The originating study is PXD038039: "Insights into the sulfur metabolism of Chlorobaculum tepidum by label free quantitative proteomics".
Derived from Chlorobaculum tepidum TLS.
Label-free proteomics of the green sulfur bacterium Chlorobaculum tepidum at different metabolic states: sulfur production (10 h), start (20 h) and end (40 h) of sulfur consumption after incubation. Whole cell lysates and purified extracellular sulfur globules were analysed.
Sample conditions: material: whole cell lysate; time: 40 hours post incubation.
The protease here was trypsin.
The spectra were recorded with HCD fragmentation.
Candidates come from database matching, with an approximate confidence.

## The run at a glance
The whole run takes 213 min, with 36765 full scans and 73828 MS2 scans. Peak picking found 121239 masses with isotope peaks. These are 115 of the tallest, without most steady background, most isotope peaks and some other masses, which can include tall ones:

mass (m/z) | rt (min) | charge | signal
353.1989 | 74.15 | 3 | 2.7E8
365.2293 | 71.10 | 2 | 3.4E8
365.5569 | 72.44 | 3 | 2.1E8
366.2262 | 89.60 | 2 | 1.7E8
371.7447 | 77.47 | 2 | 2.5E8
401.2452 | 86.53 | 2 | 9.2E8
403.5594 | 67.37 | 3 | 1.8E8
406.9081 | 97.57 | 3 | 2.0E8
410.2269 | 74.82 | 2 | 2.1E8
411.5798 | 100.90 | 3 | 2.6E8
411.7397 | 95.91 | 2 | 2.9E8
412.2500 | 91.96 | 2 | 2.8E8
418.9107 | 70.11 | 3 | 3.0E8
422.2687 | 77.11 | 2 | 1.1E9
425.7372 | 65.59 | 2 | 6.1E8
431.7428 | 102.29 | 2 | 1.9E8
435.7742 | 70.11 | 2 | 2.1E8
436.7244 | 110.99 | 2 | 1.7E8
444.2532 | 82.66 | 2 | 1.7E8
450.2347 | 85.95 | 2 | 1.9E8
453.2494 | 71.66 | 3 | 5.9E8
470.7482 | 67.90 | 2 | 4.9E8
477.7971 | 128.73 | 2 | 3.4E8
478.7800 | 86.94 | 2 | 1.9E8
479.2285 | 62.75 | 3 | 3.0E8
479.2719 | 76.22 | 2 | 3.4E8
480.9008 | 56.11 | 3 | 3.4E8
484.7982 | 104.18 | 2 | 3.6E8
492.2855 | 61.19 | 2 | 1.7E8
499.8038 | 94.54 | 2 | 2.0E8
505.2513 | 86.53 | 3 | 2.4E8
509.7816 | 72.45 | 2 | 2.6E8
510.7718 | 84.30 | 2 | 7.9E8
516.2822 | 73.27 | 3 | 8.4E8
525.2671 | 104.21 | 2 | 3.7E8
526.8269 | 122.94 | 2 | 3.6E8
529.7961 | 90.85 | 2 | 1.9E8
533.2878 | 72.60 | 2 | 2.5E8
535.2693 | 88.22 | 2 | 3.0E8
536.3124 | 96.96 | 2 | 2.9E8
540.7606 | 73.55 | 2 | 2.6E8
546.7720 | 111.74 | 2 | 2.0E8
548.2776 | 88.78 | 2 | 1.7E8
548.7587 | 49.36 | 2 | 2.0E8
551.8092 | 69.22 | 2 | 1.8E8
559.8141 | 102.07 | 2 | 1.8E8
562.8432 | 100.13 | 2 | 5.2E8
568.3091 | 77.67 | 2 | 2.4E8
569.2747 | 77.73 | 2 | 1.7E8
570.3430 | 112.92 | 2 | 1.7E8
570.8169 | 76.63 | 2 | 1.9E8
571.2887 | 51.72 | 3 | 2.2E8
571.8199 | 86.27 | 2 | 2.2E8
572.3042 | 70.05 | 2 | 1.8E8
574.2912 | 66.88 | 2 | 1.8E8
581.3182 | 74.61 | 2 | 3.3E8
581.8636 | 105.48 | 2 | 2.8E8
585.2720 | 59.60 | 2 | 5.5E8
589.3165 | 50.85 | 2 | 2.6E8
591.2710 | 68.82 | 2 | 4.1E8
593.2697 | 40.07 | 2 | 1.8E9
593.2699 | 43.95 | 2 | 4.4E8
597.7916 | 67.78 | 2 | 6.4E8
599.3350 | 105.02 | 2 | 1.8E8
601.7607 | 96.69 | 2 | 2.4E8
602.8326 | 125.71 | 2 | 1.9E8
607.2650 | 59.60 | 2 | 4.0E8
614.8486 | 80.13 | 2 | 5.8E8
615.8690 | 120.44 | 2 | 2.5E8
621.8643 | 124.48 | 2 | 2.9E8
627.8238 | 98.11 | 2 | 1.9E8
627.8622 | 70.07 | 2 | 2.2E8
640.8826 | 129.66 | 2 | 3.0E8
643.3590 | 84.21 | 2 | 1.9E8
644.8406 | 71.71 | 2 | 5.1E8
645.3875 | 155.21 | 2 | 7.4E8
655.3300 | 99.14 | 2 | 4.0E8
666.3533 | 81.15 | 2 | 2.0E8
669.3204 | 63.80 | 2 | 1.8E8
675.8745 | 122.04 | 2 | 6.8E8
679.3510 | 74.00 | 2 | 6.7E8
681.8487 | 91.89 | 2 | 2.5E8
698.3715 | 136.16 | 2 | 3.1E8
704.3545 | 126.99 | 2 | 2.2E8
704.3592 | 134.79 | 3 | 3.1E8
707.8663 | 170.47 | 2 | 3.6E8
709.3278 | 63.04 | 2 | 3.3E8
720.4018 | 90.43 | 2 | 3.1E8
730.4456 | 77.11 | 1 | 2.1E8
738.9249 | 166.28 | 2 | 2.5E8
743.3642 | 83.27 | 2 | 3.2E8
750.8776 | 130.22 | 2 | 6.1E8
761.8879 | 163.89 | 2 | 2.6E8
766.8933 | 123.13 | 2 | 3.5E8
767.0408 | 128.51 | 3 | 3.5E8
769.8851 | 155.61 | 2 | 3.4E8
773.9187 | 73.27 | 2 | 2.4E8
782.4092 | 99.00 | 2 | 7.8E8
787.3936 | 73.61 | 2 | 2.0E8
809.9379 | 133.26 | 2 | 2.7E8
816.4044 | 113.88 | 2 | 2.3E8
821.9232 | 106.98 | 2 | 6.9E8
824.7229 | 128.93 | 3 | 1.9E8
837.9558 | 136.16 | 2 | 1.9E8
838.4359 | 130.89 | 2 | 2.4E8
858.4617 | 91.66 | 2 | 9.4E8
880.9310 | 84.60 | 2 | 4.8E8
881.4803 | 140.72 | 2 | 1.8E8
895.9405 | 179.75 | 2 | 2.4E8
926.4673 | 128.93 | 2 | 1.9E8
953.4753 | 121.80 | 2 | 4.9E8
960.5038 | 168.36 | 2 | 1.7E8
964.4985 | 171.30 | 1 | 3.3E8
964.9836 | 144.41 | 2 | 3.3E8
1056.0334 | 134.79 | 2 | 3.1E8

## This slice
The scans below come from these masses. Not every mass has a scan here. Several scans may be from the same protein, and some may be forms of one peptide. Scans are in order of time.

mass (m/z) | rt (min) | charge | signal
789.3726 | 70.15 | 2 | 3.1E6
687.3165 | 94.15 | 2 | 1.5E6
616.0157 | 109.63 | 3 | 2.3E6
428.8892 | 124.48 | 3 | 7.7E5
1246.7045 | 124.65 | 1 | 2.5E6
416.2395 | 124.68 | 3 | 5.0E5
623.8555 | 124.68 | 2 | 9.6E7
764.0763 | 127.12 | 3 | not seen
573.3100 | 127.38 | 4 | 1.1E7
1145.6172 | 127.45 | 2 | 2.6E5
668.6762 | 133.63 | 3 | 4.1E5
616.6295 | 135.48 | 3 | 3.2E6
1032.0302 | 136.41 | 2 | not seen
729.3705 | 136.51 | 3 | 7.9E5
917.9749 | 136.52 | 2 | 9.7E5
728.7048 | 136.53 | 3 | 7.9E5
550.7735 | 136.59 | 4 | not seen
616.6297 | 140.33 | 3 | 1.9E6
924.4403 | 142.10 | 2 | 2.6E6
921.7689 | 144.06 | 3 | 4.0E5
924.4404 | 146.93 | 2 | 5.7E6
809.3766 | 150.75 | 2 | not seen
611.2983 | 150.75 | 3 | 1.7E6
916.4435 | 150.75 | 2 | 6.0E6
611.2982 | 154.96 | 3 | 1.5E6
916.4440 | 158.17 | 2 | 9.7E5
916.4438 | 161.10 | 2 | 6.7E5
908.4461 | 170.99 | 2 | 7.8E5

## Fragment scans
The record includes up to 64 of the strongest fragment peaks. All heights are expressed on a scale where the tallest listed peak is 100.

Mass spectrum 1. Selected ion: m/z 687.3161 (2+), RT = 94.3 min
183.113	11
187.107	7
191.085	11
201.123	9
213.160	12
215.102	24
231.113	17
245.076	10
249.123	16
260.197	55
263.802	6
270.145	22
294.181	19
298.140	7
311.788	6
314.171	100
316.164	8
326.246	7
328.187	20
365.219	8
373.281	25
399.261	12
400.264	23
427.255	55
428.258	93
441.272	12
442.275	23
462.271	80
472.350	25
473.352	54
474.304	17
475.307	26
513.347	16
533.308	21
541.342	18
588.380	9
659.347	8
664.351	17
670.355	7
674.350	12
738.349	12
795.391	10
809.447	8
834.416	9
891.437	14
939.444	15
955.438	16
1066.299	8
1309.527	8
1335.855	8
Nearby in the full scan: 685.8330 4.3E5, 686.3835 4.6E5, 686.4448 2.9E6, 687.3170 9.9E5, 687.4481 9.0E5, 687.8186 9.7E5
Shortlist: {"ISSM(+15.99)GSMMAPAFK": 0.95}
Identified fragments: 462.27: y4, 270.15: b3-H2O, 533.31: y5, 294.18: y2, 664.35: y6, 939.44: y9, 183.11: b2-H2O, 795.39: y7, 201.12: b2, 316.16: internal PAF, 365.22: y3

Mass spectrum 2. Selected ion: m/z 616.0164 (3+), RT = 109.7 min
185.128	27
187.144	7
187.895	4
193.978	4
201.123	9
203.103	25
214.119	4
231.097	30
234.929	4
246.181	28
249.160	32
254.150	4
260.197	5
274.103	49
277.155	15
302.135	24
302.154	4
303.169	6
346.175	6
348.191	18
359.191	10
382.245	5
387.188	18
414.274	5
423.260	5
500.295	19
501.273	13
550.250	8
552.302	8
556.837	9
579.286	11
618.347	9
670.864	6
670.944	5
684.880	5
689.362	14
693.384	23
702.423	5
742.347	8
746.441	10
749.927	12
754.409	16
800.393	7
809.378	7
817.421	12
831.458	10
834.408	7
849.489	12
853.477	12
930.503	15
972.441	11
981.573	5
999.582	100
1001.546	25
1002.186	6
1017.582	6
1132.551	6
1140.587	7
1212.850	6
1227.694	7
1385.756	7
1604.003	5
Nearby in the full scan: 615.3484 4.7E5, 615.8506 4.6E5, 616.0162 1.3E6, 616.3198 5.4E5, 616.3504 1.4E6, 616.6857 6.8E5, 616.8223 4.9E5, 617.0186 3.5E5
Shortlist: {"AIYLSADIPGVKKEDVK": 0.99}
Identified fragments: 999.58: y9, 274.10: internal SAD, 246.18: y2, 185.13: b2, 693.38: y13^2+, 500.30: y9^2+, 348.19: b3, 387.19: internal LSAD, 749.93: y14^2+, 831.46: y15^2+, 746.44: y6, 556.84: y10^2+, 618.35: y5, 1227.69: y11, 1385.76: y13, 981.57: y9-H2O, 423.26: y7^2+, 382.25: internal PGVK, 254.15: internal PGV

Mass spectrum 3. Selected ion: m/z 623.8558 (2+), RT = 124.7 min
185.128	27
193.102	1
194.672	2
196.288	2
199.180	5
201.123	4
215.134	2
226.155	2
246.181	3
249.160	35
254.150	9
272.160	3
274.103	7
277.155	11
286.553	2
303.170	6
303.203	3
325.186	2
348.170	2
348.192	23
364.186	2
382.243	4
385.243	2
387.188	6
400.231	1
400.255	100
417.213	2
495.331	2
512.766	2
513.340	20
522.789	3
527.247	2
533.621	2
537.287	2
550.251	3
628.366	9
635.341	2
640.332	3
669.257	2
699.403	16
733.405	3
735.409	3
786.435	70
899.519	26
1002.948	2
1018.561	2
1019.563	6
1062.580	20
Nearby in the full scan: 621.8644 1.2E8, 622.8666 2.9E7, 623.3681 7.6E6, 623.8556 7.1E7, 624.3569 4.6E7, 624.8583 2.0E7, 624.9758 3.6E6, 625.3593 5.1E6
Against scan 2, this peptide measures about 599.33 Da lighter. Recurring here: scan 2's b2, b3 and y2. Shifted by that mass: that scan's y9 to 400.26 (y4 here), y11 to 628.37 (y6 here), y13 to 786.44 (y8 here).
Shortlist: {"AIYLSADIPGVK": 0.99}
Identified fragments: 400.26: y4, 786.44: y8, 249.16: internal IY-CO, 185.13: b2, 899.52: y9, 348.19: b3, 513.34: y5, 1062.58: y10, 699.40: y7, 277.16: internal IY, 628.37: y6, 254.15: internal PGV, 274.10: internal SAD, 387.19: internal LSAD, 382.24: y4-H2O, 201.12: internal LS, 303.20: y3, 246.18: y2, 272.16: internal LSA, 522.79: y10-H2O^2+, 364.19: internal YLS

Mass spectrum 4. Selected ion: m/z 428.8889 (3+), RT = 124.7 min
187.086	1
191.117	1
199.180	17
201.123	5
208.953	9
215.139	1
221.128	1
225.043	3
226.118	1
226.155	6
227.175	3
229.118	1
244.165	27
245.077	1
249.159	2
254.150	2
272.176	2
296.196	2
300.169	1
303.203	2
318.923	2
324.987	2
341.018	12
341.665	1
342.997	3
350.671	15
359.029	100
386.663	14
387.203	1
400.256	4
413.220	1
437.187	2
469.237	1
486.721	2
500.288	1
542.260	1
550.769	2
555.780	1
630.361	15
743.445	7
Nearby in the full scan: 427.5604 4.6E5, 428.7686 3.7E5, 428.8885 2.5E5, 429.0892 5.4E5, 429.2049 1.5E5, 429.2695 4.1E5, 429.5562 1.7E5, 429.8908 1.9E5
Shortlist: {"AIYLSADIPGVK plus a calcium ion in place of two protons (+37.947 Da), site not determined": 0.40}
Identified fragments: 400.26: y4, 303.20: y3, 550.77: y10^2+, 469.24: y9^2+, 542.26: y10-NH3^2+

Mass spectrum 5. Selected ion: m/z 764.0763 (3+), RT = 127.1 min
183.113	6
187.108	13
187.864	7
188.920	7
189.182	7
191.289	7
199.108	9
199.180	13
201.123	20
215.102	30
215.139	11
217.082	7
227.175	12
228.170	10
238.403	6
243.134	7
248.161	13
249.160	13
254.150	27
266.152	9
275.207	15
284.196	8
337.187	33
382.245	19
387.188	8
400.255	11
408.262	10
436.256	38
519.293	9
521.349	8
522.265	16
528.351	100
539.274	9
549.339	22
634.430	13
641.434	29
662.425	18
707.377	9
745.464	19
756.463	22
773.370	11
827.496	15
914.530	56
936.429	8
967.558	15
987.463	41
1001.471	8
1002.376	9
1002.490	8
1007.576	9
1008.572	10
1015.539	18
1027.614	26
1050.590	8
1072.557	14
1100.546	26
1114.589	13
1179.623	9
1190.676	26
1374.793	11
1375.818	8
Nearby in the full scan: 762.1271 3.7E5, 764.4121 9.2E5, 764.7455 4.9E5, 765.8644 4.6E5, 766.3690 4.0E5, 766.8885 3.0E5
Shortlist: {"VDISEDEKAIYLSADIPGVKK": 0.99}
Identified fragments: 528.35: y5, 914.53: y9, 987.46: b9, 215.10: b2, 641.43: y6, 254.15: internal PGV, 1100.55: b10, 1027.61: y10, 1190.68: y11, 756.46: y7, 201.12: internal IS, 382.25: internal PGVK, 827.50: y8, 275.21: y2, 1072.56: b20^2+, 187.11: a2, 1374.79: y13, 228.17: internal VK, 387.19: internal LSAD, 217.08: internal SE, 183.11: internal IS-H2O

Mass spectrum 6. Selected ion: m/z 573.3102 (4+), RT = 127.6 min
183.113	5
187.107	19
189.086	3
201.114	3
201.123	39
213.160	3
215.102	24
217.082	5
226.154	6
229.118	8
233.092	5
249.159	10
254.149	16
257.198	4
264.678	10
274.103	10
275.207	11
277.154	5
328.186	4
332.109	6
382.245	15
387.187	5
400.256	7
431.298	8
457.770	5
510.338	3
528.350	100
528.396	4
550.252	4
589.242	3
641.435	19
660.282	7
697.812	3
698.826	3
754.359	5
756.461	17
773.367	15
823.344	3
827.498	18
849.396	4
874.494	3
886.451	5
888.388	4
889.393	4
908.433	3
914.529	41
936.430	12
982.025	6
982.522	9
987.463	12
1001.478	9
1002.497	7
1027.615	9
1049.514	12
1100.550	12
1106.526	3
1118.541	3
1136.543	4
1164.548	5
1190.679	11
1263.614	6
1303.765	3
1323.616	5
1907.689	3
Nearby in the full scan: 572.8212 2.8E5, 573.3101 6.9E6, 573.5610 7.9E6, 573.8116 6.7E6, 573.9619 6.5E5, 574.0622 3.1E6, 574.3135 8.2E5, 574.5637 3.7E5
Same neutral mass as scan 5, at another charge. The peaks in common include scan 5's y2, y5, y6, y7, y8, y9, y10 and y11.
Shortlist: {"VDISEDEKAIYLSADIPGVKK": 0.99}
Identified fragments: 528.35: y5, 914.53: y9, 201.12: internal IS, 215.10: b2, 641.44: y6, 187.11: a2, 827.50: y8, 756.46: y7, 254.15: internal PGV, 382.25: internal PGVK, 1100.55: b10, 987.46: b9, 1190.68: y11, 275.21: y2, 264.68: y5^2+, 249.16: internal IY-CO, 274.10: internal SAD, 1027.62: y10, 982.52: y18^2+ isotope, 431.30: y4, 229.12: internal DI, 1263.61: b11, 982.03: y18^2+, 332.11: internal SED, 387.19: internal LSAD, 457.77: y9^2+, 217.08: internal SE, 183.11: internal IS-H2O, 277.15: internal IY, 328.19: b3, 257.20: y2-H2O, 1303.77: y12, 189.09: internal SE-CO

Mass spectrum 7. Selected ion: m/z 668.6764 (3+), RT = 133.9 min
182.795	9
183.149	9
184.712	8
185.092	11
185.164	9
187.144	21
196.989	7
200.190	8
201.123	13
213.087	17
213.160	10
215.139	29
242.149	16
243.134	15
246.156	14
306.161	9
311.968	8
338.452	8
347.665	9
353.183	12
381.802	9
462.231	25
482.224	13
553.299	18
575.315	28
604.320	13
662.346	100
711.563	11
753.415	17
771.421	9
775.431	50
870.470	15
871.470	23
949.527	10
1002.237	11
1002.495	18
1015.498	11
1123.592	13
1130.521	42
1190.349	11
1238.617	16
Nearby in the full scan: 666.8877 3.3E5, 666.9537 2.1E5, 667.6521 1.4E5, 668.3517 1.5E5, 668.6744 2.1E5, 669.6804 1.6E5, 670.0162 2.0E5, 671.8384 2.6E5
Shortlist: {"EDVKVSIEDDVISISAER": 0.90}
Identified fragments: 662.35: y6, 775.43: y7, 1130.52: b10, 215.14: internal IE-CO, 575.32: y5, 462.23: y4, 871.47: y16-H2O^2+, 553.30: b5-H2O, 753.42: b7-H2O, 243.13: internal IE, 201.12: internal SI, 1015.50: b9, 213.16: internal VI, 771.42: b7, 185.16: internal VI-CO

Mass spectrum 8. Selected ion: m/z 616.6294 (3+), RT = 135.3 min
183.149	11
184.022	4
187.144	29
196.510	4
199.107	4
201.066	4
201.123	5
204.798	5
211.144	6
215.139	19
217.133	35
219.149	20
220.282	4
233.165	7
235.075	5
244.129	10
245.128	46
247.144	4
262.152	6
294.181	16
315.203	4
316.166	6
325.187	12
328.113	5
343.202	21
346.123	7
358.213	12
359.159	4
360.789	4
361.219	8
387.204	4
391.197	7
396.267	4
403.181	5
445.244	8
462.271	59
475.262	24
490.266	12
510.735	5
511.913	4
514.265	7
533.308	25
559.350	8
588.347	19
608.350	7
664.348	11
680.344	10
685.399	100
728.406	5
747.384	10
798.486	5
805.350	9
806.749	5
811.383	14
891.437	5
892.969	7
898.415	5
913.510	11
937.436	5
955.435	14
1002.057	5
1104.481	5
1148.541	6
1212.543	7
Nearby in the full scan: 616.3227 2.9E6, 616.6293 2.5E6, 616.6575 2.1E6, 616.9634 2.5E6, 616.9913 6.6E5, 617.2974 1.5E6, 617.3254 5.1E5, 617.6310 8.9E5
Relative to scan 1, the neutral mass is about 474.25 Da heavier. Shared peaks include scan 1's y2, y4, y5 and y6.
Shortlist: {"LTPFISSM(+15.99)GSM(+15.99)MAPAFK": 0.60, "LTPFISSM(+15.99)GSMM(+15.99)APAFK": 0.40}
Identified fragments for the leading candidate: 462.27: y4, 187.14: a2, 533.31: y5, 215.14: b2, 294.18: y2, 955.44: y9, 811.38: y7, 358.21: internal PFI, 664.35: y6, 747.38: y7-CH4SO, 445.24: y4-NH3, 1212.54: y12-CH4SO, 316.17: internal PAF, 891.44: y9-CH4SO, 898.42: y8, 387.20: internal APAF

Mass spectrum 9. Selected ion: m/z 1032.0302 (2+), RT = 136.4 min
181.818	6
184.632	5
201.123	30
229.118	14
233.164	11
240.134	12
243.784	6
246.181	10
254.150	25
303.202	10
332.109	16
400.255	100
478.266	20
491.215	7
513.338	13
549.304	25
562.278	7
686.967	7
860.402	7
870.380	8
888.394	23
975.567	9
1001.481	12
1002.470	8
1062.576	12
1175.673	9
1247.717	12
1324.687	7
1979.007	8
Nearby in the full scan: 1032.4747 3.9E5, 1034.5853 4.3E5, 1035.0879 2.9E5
Against scan 3, the neutral mass is about 816.35 Da heavier. Recurring here: that scan's y2, y3, y4, y5 and y10. Moved by the same mass: scan 3's b2 to 1001.48 (b9 here).
Shortlist: {"DISEDEKAIYLSADIPGVK": 0.90}
Identified fragments: 400.26: y4, 201.12: a2, 254.15: internal PGV, 888.39: b8, 332.11: internal SED, 229.12: b2, 513.34: y5, 1001.48: b9, 1062.58: y10, 303.20: y3, 246.18: y2, 1175.67: y11, 870.38: b8-H2O, 860.40: a8

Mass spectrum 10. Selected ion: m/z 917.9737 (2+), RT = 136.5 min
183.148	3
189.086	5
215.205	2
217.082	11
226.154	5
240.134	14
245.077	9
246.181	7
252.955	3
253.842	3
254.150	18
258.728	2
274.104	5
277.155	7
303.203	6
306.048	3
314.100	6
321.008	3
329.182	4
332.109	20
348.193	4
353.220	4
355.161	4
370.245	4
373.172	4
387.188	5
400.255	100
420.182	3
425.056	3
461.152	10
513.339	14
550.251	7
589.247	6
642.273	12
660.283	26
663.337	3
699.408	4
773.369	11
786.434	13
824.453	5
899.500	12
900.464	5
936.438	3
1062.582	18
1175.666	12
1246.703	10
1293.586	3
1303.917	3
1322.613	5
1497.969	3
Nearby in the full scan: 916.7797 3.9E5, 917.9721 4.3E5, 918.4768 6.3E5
Compared with scan 9, the neutral mass is about 228.11 Da lighter. Recurring here: scan 9's y2, y3, y4, y5, y10 and y11. Shifted by that mass: scan 9's b8 to 660.28 (b6 here), b9 to 773.37 (b7 here).
Shortlist: {"SEDEKAIYLSADIPGVK": 0.99}
Identified fragments: 400.26: y4, 660.28: b6, 332.11: b3, 1062.58: y10, 254.15: internal PGV, 513.34: y5, 786.43: y8, 642.27: b6-H2O, 1175.67: y11, 773.37: b7, 217.08: b2, 1246.70: y12, 461.15: b4, 245.08: internal ED, 277.16: internal IY, 246.18: y2, 589.25: b5, 303.20: y3, 314.10: b3-H2O, 1322.61: b12, 189.09: a2, 387.19: internal LSAD, 274.10: internal SAD, 329.18: internal EKA, 355.16: internal DEK-H2O, 699.41: y7, 373.17: internal DEK, 348.19: internal AIY, 936.44: b8

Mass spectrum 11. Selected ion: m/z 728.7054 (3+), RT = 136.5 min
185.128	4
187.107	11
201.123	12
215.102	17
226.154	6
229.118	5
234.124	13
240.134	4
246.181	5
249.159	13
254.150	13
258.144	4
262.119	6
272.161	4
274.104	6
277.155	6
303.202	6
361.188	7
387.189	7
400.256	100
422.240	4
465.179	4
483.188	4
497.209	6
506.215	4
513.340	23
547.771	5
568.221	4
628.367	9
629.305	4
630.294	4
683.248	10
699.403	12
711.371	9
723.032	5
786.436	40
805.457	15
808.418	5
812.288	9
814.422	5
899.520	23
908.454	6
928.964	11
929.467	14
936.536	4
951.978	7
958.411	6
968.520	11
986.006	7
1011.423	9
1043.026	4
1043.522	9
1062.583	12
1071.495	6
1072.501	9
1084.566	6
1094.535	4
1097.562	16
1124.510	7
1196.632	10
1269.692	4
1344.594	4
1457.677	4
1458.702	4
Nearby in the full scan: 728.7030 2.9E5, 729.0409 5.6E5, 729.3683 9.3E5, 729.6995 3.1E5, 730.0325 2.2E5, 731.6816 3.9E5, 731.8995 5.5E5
Against scan 9, the neutral mass is about 121.05 Da heavier. The peaks in common include scan 9's y2, y3, y4, y5 and y10.
Shortlist: {"VDISEDEKAIYLSADIPGVK, carrying a sodium ion in place of a proton (+21.982 Da) at an undetermined site": 0.90}
Identified fragments: 400.26: y4, 786.44: y8, 899.52: y9, 513.34: y5, 215.10: b2, 929.47: y17^2+ isotope, 254.15: internal PGV, 249.16: internal IY-CO, 201.12: internal IS, 1062.58: y10, 699.40: y7, 187.11: a2, 928.96: y17^2+, 1043.52: y19^2+ isotope, 628.37: y6, 387.19: internal LSAD, 303.20: y3, 274.10: internal SAD, 277.16: internal IY, 229.12: internal DI, 723.03: prec-NH3^3+, 246.18: y2, 1043.03: y19^2+, 272.16: internal LSA, 258.14: internal EK, 240.13: internal EK-H2O, 185.13: internal AI

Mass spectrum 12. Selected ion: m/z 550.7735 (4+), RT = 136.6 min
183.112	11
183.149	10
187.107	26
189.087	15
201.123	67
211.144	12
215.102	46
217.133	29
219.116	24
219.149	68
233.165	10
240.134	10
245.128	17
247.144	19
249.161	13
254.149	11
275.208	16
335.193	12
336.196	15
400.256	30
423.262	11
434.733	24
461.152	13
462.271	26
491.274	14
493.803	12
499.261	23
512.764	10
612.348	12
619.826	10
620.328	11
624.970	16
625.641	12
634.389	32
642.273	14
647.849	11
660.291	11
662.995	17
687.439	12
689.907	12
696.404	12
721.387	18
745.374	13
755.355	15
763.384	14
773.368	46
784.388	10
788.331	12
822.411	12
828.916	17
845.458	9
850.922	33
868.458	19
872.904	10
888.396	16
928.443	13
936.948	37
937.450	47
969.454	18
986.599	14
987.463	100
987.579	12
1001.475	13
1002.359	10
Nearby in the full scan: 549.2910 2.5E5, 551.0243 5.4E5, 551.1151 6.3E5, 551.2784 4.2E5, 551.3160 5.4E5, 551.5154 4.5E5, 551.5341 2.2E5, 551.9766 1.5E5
Shortlist: {"VDISEDEKAIYLSADIPGVK and a calcium ion in place of two protons (+37.947 Da), position not fixed by the fragments": 0.40}
Identified fragments: 987.46: b9, 937.45: y17^2+ isotope, 215.10: b2, 936.95: y17^2+, 400.26: y4, 187.11: a2, 969.45: b9-H2O, 828.92: y15^2+, 624.97: y17^3+, 461.15: internal SEDE, 928.44: y17-NH3^2+, 788.33: b7, 254.15: internal PGV

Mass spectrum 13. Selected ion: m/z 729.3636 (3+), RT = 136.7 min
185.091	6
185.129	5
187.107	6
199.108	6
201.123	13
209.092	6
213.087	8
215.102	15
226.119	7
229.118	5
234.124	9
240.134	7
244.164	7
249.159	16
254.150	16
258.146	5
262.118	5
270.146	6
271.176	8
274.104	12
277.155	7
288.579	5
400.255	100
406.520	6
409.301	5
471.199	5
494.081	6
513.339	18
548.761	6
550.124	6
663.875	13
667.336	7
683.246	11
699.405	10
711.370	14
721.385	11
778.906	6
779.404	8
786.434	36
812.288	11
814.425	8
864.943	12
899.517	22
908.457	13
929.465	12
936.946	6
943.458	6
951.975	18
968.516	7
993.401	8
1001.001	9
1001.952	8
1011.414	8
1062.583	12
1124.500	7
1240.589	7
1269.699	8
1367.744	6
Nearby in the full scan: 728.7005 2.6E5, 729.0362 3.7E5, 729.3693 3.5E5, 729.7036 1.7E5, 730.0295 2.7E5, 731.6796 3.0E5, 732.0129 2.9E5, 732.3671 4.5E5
Relative to scan 11, this peptide measures about 1.97 Da heavier. The peaks in common include scan 11's b2, y4, y5, y7, y8, y9 and y10.
Shortlist: {"VDISEDEKAIYLSADIPGVK and an aluminium ion in place of three protons (+23.958 Da), position not fixed by the fragments": 0.90}
Identified fragments: 400.26: y4, 786.43: y8, 899.52: y9, 513.34: y5, 254.15: internal PGV, 249.16: internal IY-CO, 215.10: b2, 201.12: internal IS, 1062.58: y10, 274.10: internal SAD, 812.29: b7, 683.25: b6, 699.41: y7, 1011.41: b9, 993.40: b9-H2O, 240.13: internal EK-H2O, 277.16: internal IY, 1124.50: b10, 187.11: a2, 229.12: internal DI, 185.13: internal AI, 258.15: internal EK

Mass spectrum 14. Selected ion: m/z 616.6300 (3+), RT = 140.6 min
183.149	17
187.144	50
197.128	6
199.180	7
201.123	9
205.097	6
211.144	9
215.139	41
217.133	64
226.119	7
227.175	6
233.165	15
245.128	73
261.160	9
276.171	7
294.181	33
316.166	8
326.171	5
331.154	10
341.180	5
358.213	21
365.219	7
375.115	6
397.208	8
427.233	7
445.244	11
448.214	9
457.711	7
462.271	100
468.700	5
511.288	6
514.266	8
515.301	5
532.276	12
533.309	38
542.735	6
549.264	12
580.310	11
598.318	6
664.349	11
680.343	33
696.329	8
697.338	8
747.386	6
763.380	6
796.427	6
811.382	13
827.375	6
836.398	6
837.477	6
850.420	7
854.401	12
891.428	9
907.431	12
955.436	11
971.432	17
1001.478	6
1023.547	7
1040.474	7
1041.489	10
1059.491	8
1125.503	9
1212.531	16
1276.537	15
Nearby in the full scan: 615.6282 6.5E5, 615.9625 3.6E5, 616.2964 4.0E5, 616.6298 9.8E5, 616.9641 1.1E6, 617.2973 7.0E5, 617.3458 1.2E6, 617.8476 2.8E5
Relative to scan 1, the neutral mass is about 474.25 Da heavier. Shared peaks include scan 1's y2, y3, y4 and y5.
Shortlist: {"LTPFISSMGSM(+15.99)M(+15.99)APAFK": 0.60, "LTPFISSM(+15.99)GSMM(+15.99)APAFK": 0.25, "LTPFISSM(+15.99)GSM(+15.99)MAPAFK": 0.10}
Identified fragments for the leading candidate: 462.27: y4, 187.14: a2, 215.14: b2, 533.31: y5, 294.18: y2, 680.34: y6, 358.21: internal PFI, 971.43: y9, 1212.53: y12-CH4SO, 1276.54: y12, 532.28: internal PFISS, 907.43: y9-CH4SO, 445.24: y4-NH3, 1125.50: y11-CH4SO, 316.17: internal PAF, 457.71: y8^2+, 276.17: y2-H2O, 365.22: y3, 763.38: y7-CH4SO, 197.13: b2-H2O, 827.38: y7, 542.74: y10-H2O^2+

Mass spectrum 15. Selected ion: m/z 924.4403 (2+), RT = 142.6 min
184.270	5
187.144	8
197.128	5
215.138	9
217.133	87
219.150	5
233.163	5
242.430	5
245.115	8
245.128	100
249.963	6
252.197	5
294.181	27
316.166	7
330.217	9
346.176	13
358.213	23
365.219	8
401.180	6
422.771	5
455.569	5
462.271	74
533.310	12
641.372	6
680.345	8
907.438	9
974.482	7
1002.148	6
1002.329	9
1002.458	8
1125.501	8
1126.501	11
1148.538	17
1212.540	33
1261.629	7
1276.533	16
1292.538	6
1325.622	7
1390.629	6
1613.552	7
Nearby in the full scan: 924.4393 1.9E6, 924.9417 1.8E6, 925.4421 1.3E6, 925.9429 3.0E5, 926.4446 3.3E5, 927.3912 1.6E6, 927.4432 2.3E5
Against scan 1, the neutral mass is about 474.25 Da heavier. Shared peaks include scan 1's y2, y3, y4 and y5.
Shortlist: {"LTPFISSM(+15.99)GSMM(+15.99)APAFK": 0.65, "LTPFISSMGSM(+15.99)M(+15.99)APAFK": 0.20, "LTPFISSM(+15.99)GSM(+15.99)MAPAFK": 0.05}
Identified fragments for the leading candidate: 462.27: y4, 1212.54: y12-CH4SO, 294.18: y2, 358.21: internal PFI, 1276.53: y12, 346.18: internal TPF, 533.31: y5, 1126.50: y11-CH4SO isotope, 215.14: b2, 1125.50: y11-CH4SO, 680.35: y6, 187.14: a2, 365.22: y3, 316.17: internal PAF, 1325.62: y13-CH4SO, 641.37: b6-H2O, 197.13: b2-H2O

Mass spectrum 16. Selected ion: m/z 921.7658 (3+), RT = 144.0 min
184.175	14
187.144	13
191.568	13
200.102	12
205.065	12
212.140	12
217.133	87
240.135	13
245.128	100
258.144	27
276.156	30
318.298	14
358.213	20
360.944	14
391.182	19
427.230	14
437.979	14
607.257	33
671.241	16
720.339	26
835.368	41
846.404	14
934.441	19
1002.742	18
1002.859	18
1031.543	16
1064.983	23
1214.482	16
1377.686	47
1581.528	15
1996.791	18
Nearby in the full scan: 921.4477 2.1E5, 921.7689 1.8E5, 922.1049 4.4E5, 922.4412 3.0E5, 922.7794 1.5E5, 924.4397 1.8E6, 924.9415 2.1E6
Shortlist: {"LTPFISSMGSM(+15.99)M(+15.99)APAFKVDISEDEK": 0.30, "LTPFISSM(+15.99)GSMM(+15.99)APAFKVDISEDEK": 0.30, "LTPFISSM(+15.99)GSM(+15.99)MAPAFKVDISEDEK": 0.30}
Identified fragments for the leading candidate: 1377.69: y12, 835.37: y7, 607.26: y5, 276.16: y2, 258.14: y2-H2O, 720.34: y6, 358.21: internal PFI, 391.18: y3, 934.44: y8, 187.14: a2, 240.14: internal APA

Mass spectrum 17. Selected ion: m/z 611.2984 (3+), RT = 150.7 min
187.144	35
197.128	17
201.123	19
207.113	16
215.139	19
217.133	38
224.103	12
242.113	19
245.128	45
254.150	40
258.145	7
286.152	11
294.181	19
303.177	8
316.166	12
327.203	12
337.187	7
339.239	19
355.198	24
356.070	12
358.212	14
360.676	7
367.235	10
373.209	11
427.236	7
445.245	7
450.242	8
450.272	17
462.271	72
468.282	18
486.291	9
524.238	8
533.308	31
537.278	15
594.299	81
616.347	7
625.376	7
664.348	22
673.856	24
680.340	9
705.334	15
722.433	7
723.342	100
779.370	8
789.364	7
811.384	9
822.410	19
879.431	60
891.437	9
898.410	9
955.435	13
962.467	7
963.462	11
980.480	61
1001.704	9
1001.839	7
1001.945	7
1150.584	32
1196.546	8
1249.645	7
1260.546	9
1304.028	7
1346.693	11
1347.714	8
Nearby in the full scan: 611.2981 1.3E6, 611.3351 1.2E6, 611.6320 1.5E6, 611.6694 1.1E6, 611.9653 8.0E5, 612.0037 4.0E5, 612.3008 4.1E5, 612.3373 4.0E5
Compared with scan 1, the neutral mass is about 458.26 Da heavier. Shared peaks include scan 1's y2, y4, y5 and y6.
Shortlist: {"LTPFISSMGSM(+15.99)MAPAFK": 0.85, "LTPFISSMGSMM(+15.99)APAFK": 0.10}
Identified fragments for the leading candidate: 462.27: y4, 187.14: a2, 533.31: y5, 664.35: y6, 294.18: y2, 215.14: b2, 197.13: b2-H2O, 358.21: internal PFI, 955.44: y9, 316.17: internal PAF, 898.41: y8, 811.38: y7, 1260.55: y12, 891.44: y9-CH4SO, 1196.55: y12-CH4SO, 445.25: y4-NH3

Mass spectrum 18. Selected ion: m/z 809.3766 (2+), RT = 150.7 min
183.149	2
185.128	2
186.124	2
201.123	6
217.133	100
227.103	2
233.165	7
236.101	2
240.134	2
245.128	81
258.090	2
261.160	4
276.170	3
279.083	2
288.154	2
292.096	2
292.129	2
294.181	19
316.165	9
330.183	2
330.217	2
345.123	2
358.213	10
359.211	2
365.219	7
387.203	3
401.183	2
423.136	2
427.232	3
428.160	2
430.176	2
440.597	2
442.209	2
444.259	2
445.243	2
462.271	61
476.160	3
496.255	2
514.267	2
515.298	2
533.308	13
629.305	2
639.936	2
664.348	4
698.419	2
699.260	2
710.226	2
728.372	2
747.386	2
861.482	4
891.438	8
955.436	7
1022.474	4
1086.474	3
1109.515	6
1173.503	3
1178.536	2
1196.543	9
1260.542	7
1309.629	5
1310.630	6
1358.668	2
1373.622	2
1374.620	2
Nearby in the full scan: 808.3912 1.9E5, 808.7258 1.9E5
Against scan 17, the neutral mass is about 214.13 Da lighter. Shared peaks include that scan's y2, y4, y5, y6, y9 and y12.
Shortlist: {"PFISSMGSM(+15.99)MAPAFK": 0.95}
Identified fragments: 217.13: a2, 245.13: b2, 462.27: y4, 294.18: y2, 533.31: y5, 358.21: b3, 1196.54: y12-CH4SO, 316.17: internal PAF, 891.44: y9-CH4SO, 1260.54: y12, 365.22: y3, 233.17: internal FI-CO, 955.44: y9, 1310.63: y13-CH4SO isotope, 1109.52: y11-CH4SO, 201.12: internal IS, 1309.63: y13-CH4SO, 1022.47: y10-CH4SO, 664.35: y6, 261.16: internal FI, 427.23: b4-H2O, 276.17: y2-H2O, 1086.47: y10, 1173.50: y11, 387.20: internal APAF, 747.39: y7-CH4SO, 240.13: internal APA, 1374.62: y13 isotope, 444.26: y4-H2O, 423.14: internal MGSM(+15.99), 279.08: internal M(+15.99)M, 292.10: internal GSM(+15.99), 1373.62: y13, 445.24: b4, 514.27: b5-H2O, 330.22: a3, 288.15: internal ISS

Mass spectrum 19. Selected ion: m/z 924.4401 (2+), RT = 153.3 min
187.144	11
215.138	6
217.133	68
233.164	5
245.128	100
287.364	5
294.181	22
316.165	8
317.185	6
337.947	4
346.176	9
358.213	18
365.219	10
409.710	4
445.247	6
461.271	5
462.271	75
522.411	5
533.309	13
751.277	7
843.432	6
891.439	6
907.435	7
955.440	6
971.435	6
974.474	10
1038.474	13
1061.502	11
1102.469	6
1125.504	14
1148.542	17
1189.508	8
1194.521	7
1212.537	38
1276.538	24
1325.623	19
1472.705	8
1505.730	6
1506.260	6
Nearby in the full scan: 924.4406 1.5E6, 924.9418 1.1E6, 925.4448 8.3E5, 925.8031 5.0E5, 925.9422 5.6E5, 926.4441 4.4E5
Shortlist: {"LTPFISSM(+15.99)GSM(+15.99)MAPAFK": 0.45, "LTPFISSM(+15.99)GSMM(+15.99)APAFK": 0.30, "LTPFISSMGSM(+15.99)M(+15.99)APAFK": 0.20}
Identified fragments for the leading candidate: 462.27: y4, 1212.54: y12-CH4SO, 1276.54: y12, 294.18: y2, 1325.62: y13-CH4SO, 358.21: internal PFI, 1125.50: y11-CH4SO, 533.31: y5, 1038.47: y10-CH4SO, 187.14: a2, 365.22: y3, 346.18: internal TPF, 1189.51: y11, 316.17: internal PAF, 445.25: y4-NH3, 215.14: b2, 1102.47: y10, 955.44: y9, 891.44: y9-CH4SO

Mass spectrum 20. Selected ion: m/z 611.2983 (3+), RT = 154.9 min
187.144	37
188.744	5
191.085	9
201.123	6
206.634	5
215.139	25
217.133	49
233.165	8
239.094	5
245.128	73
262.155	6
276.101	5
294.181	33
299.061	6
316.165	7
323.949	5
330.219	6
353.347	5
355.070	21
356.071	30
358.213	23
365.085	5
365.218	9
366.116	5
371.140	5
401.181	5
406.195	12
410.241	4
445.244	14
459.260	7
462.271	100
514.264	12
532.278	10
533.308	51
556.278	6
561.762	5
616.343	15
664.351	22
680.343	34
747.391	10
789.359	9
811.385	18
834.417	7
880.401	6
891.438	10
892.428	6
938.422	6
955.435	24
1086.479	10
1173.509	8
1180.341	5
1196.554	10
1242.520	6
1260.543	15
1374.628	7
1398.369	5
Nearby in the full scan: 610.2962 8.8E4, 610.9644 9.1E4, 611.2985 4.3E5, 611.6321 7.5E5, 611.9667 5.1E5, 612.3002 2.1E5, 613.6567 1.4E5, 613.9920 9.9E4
The same precursor as scan 17, but 4 min later. A modification may sit on another residue here, which would move the fragments between the two sites. Shared peaks include that scan's b2, y2, y4, y5, y7, y9 and y12.
Shortlist: {"LTPFISSMGSMM(+15.99)APAFK": 0.50, "LTPFISSMGSM(+15.99)MAPAFK": 0.45}
Identified fragments for the leading candidate: 462.27: y4, 245.13: internal PF, 533.31: y5, 217.13: internal PF-CO, 187.14: a2, 680.34: y6, 294.18: y2, 215.14: b2, 955.44: y9, 358.21: internal PFI, 811.39: y7, 616.34: y6-CH4SO, 1260.54: y12, 445.24: y4-NH3, 406.20: y7^2+, 1086.48: y10, 532.28: internal PFISS, 747.39: y7-CH4SO, 891.44: y9-CH4SO, 365.22: y3, 1173.51: y11, 316.17: internal PAF, 834.42: y8-CH4SO, 459.26: b4, 1242.52: y12-H2O, 880.40: y8-H2O, 201.12: internal IS, 276.10: internal SMG, 366.12: internal SMM(+15.99)

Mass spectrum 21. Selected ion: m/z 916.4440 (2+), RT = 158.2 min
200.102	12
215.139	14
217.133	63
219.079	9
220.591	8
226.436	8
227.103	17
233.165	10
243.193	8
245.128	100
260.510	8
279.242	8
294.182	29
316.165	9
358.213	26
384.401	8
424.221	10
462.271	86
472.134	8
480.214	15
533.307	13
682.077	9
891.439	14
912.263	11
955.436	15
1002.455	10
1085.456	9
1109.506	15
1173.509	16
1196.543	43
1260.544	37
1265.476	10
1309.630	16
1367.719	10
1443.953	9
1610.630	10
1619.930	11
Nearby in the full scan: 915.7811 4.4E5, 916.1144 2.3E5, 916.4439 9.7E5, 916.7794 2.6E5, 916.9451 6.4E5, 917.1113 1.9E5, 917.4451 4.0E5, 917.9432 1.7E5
Shortlist: {"LTPFISSMGSM(+15.99)MAPAFK": 0.45, "LTPFISSMGSMM(+15.99)APAFK": 0.40}
Identified fragments for the leading candidate: 462.27: y4, 1196.54: y12-CH4SO, 1260.54: y12, 294.18: y2, 358.21: internal PFI, 1309.63: y13-CH4SO, 1173.51: y11, 955.44: y9, 1109.51: y11-CH4SO, 891.44: y9-CH4SO, 215.14: b2, 533.31: y5, 316.17: internal PAF

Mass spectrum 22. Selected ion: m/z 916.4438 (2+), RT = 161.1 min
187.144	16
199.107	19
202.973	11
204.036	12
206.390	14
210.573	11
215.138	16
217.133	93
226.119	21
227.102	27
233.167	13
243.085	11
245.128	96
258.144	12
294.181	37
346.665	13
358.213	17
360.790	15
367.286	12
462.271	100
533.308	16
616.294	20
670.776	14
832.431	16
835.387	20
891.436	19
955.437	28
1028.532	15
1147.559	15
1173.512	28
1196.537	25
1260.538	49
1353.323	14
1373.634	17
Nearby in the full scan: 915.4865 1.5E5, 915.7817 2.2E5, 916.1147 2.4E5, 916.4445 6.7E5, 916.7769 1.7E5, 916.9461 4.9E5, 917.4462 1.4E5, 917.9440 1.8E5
The same neutral mass as scan 17, in a different charge state, but 10 min later. Shared peaks include scan 17's b2, y2, y4, y5, y9 and y12.
Shortlist: {"LTPFISSMGSM(+15.99)MAPAFK": 0.50, "LTPFISSMGSMM(+15.99)APAFK": 0.45}
Identified fragments for the leading candidate: 462.27: y4, 1260.54: y12, 294.18: y2, 955.44: y9, 1173.51: y11, 1196.54: y12-CH4SO, 891.44: y9-CH4SO, 1373.63: y13, 358.21: internal PFI, 533.31: y5, 215.14: b2, 187.14: a2

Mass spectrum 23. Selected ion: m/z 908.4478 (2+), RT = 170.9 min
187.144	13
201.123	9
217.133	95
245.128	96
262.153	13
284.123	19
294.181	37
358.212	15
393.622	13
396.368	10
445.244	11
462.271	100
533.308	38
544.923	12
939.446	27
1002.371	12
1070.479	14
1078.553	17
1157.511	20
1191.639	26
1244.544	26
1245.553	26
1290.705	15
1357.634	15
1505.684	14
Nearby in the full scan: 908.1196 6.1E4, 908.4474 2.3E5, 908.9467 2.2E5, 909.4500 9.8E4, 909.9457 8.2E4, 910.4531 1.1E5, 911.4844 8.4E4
Compared with scan 17, this peptide measures about 15.99 Da lighter. The peaks in common include scan 17's y2, y4 and y5. Shifted by that mass: that scan's y9 to 939.45, y12 to 1244.54.
Shortlist: {"LTPFISSMGSMMAPAFK": 0.99}
Identified fragments: 462.27: y4, 245.13: internal PF, 217.13: internal PF-CO, 533.31: y5, 294.18: y2, 939.45: y9, 1245.55: y12 isotope, 1244.54: y12, 1157.51: y11, 1357.63: y13, 358.21: internal PFI, 1070.48: y10, 187.14: a2, 445.24: y4-NH3, 201.12: internal IS

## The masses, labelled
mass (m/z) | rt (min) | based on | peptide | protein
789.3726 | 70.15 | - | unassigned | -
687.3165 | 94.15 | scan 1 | ISSM(+15.99)GSMMAPAFK | Heat shock protein, Hsp20 family (Q8KB28)
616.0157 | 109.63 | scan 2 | AIYLSADIPGVKKEDVK | Heat shock protein, Hsp20 family (Q8KB28)
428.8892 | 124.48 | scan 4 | AIYLSADIPGVK plus a calcium ion in place of two protons (+37.947 Da), site not determined (only a guess) | Heat shock protein, Hsp20 family (Q8KB28), if the peptide is right
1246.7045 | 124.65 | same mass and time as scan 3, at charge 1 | AIYLSADIPGVK | Heat shock protein, Hsp20 family (Q8KB28)
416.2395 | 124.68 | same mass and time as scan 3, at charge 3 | AIYLSADIPGVK | Heat shock protein, Hsp20 family (Q8KB28)
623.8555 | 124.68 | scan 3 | AIYLSADIPGVK | Heat shock protein, Hsp20 family (Q8KB28)
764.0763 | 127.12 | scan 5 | VDISEDEKAIYLSADIPGVKK | Heat shock protein, Hsp20 family (Q8KB28)
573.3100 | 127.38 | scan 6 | VDISEDEKAIYLSADIPGVKK | Heat shock protein, Hsp20 family (Q8KB28)
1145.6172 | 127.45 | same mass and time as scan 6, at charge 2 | VDISEDEKAIYLSADIPGVKK | Heat shock protein, Hsp20 family (Q8KB28)
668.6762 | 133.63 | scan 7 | EDVKVSIEDDVISISAER | Heat shock protein, Hsp20 family (Q8KB28)
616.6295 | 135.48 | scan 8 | LTPFISSM(+15.99)GSM(+15.99)MAPAFK (site uncertain) | Heat shock protein, Hsp20 family (Q8KB28)
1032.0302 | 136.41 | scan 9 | DISEDEKAIYLSADIPGVK | Heat shock protein, Hsp20 family (Q8KB28)
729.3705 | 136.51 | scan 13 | VDISEDEKAIYLSADIPGVK + an aluminium ion in place of three protons (+23.958 Da) (site open) | Heat shock protein, Hsp20 family (Q8KB28)
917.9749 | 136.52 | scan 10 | SEDEKAIYLSADIPGVK | Heat shock protein, Hsp20 family (Q8KB28)
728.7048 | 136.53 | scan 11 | VDISEDEKAIYLSADIPGVK with a sodium ion in place of a proton (+21.982 Da) (unlocalised) | Heat shock protein, Hsp20 family (Q8KB28)
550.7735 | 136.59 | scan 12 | VDISEDEKAIYLSADIPGVK and a calcium ion in place of two protons (+37.947 Da), position not fixed by the fragments (only a guess) | Heat shock protein, Hsp20 family (Q8KB28), if the peptide is right
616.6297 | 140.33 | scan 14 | LTPFISSMGSM(+15.99)M(+15.99)APAFK (site uncertain) | Heat shock protein, Hsp20 family (Q8KB28)
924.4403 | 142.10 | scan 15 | LTPFISSM(+15.99)GSMM(+15.99)APAFK (site uncertain) | Heat shock protein, Hsp20 family (Q8KB28)
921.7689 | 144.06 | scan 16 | LTPFISSMGSM(+15.99)M(+15.99)APAFKVDISEDEK (site uncertain) | Heat shock protein, Hsp20 family (Q8KB28)
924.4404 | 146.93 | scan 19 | LTPFISSM(+15.99)GSM(+15.99)MAPAFK (site uncertain) | Heat shock protein, Hsp20 family (Q8KB28)
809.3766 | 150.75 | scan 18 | PFISSMGSM(+15.99)MAPAFK | Heat shock protein, Hsp20 family (Q8KB28)
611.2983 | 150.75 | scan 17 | LTPFISSMGSM(+15.99)MAPAFK (site uncertain) | Heat shock protein, Hsp20 family (Q8KB28)
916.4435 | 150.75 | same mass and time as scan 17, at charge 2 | LTPFISSMGSM(+15.99)MAPAFK (site uncertain) | Heat shock protein, Hsp20 family (Q8KB28)
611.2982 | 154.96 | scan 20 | LTPFISSMGSMM(+15.99)APAFK (site uncertain) | Heat shock protein, Hsp20 family (Q8KB28)
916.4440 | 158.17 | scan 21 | LTPFISSMGSM(+15.99)MAPAFK (site uncertain) | Heat shock protein, Hsp20 family (Q8KB28)
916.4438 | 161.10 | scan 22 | LTPFISSMGSM(+15.99)MAPAFK (site uncertain) | Heat shock protein, Hsp20 family (Q8KB28)
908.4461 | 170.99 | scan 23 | LTPFISSMGSMMAPAFK | Heat shock protein, Hsp20 family (Q8KB28)

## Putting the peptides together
- Scans 1, 2, 3, 5, 6, 7, 8, 9, 10, 11, 13, 14, 15, 16, 17, 18, 19, 20, 21, 22 and 23: 11 peptides of Heat shock protein, Hsp20 family (CT1970, Q8KB28). These scans cover residues 22-77 of its 142 residues. Scans 4 and 12 may belong here too.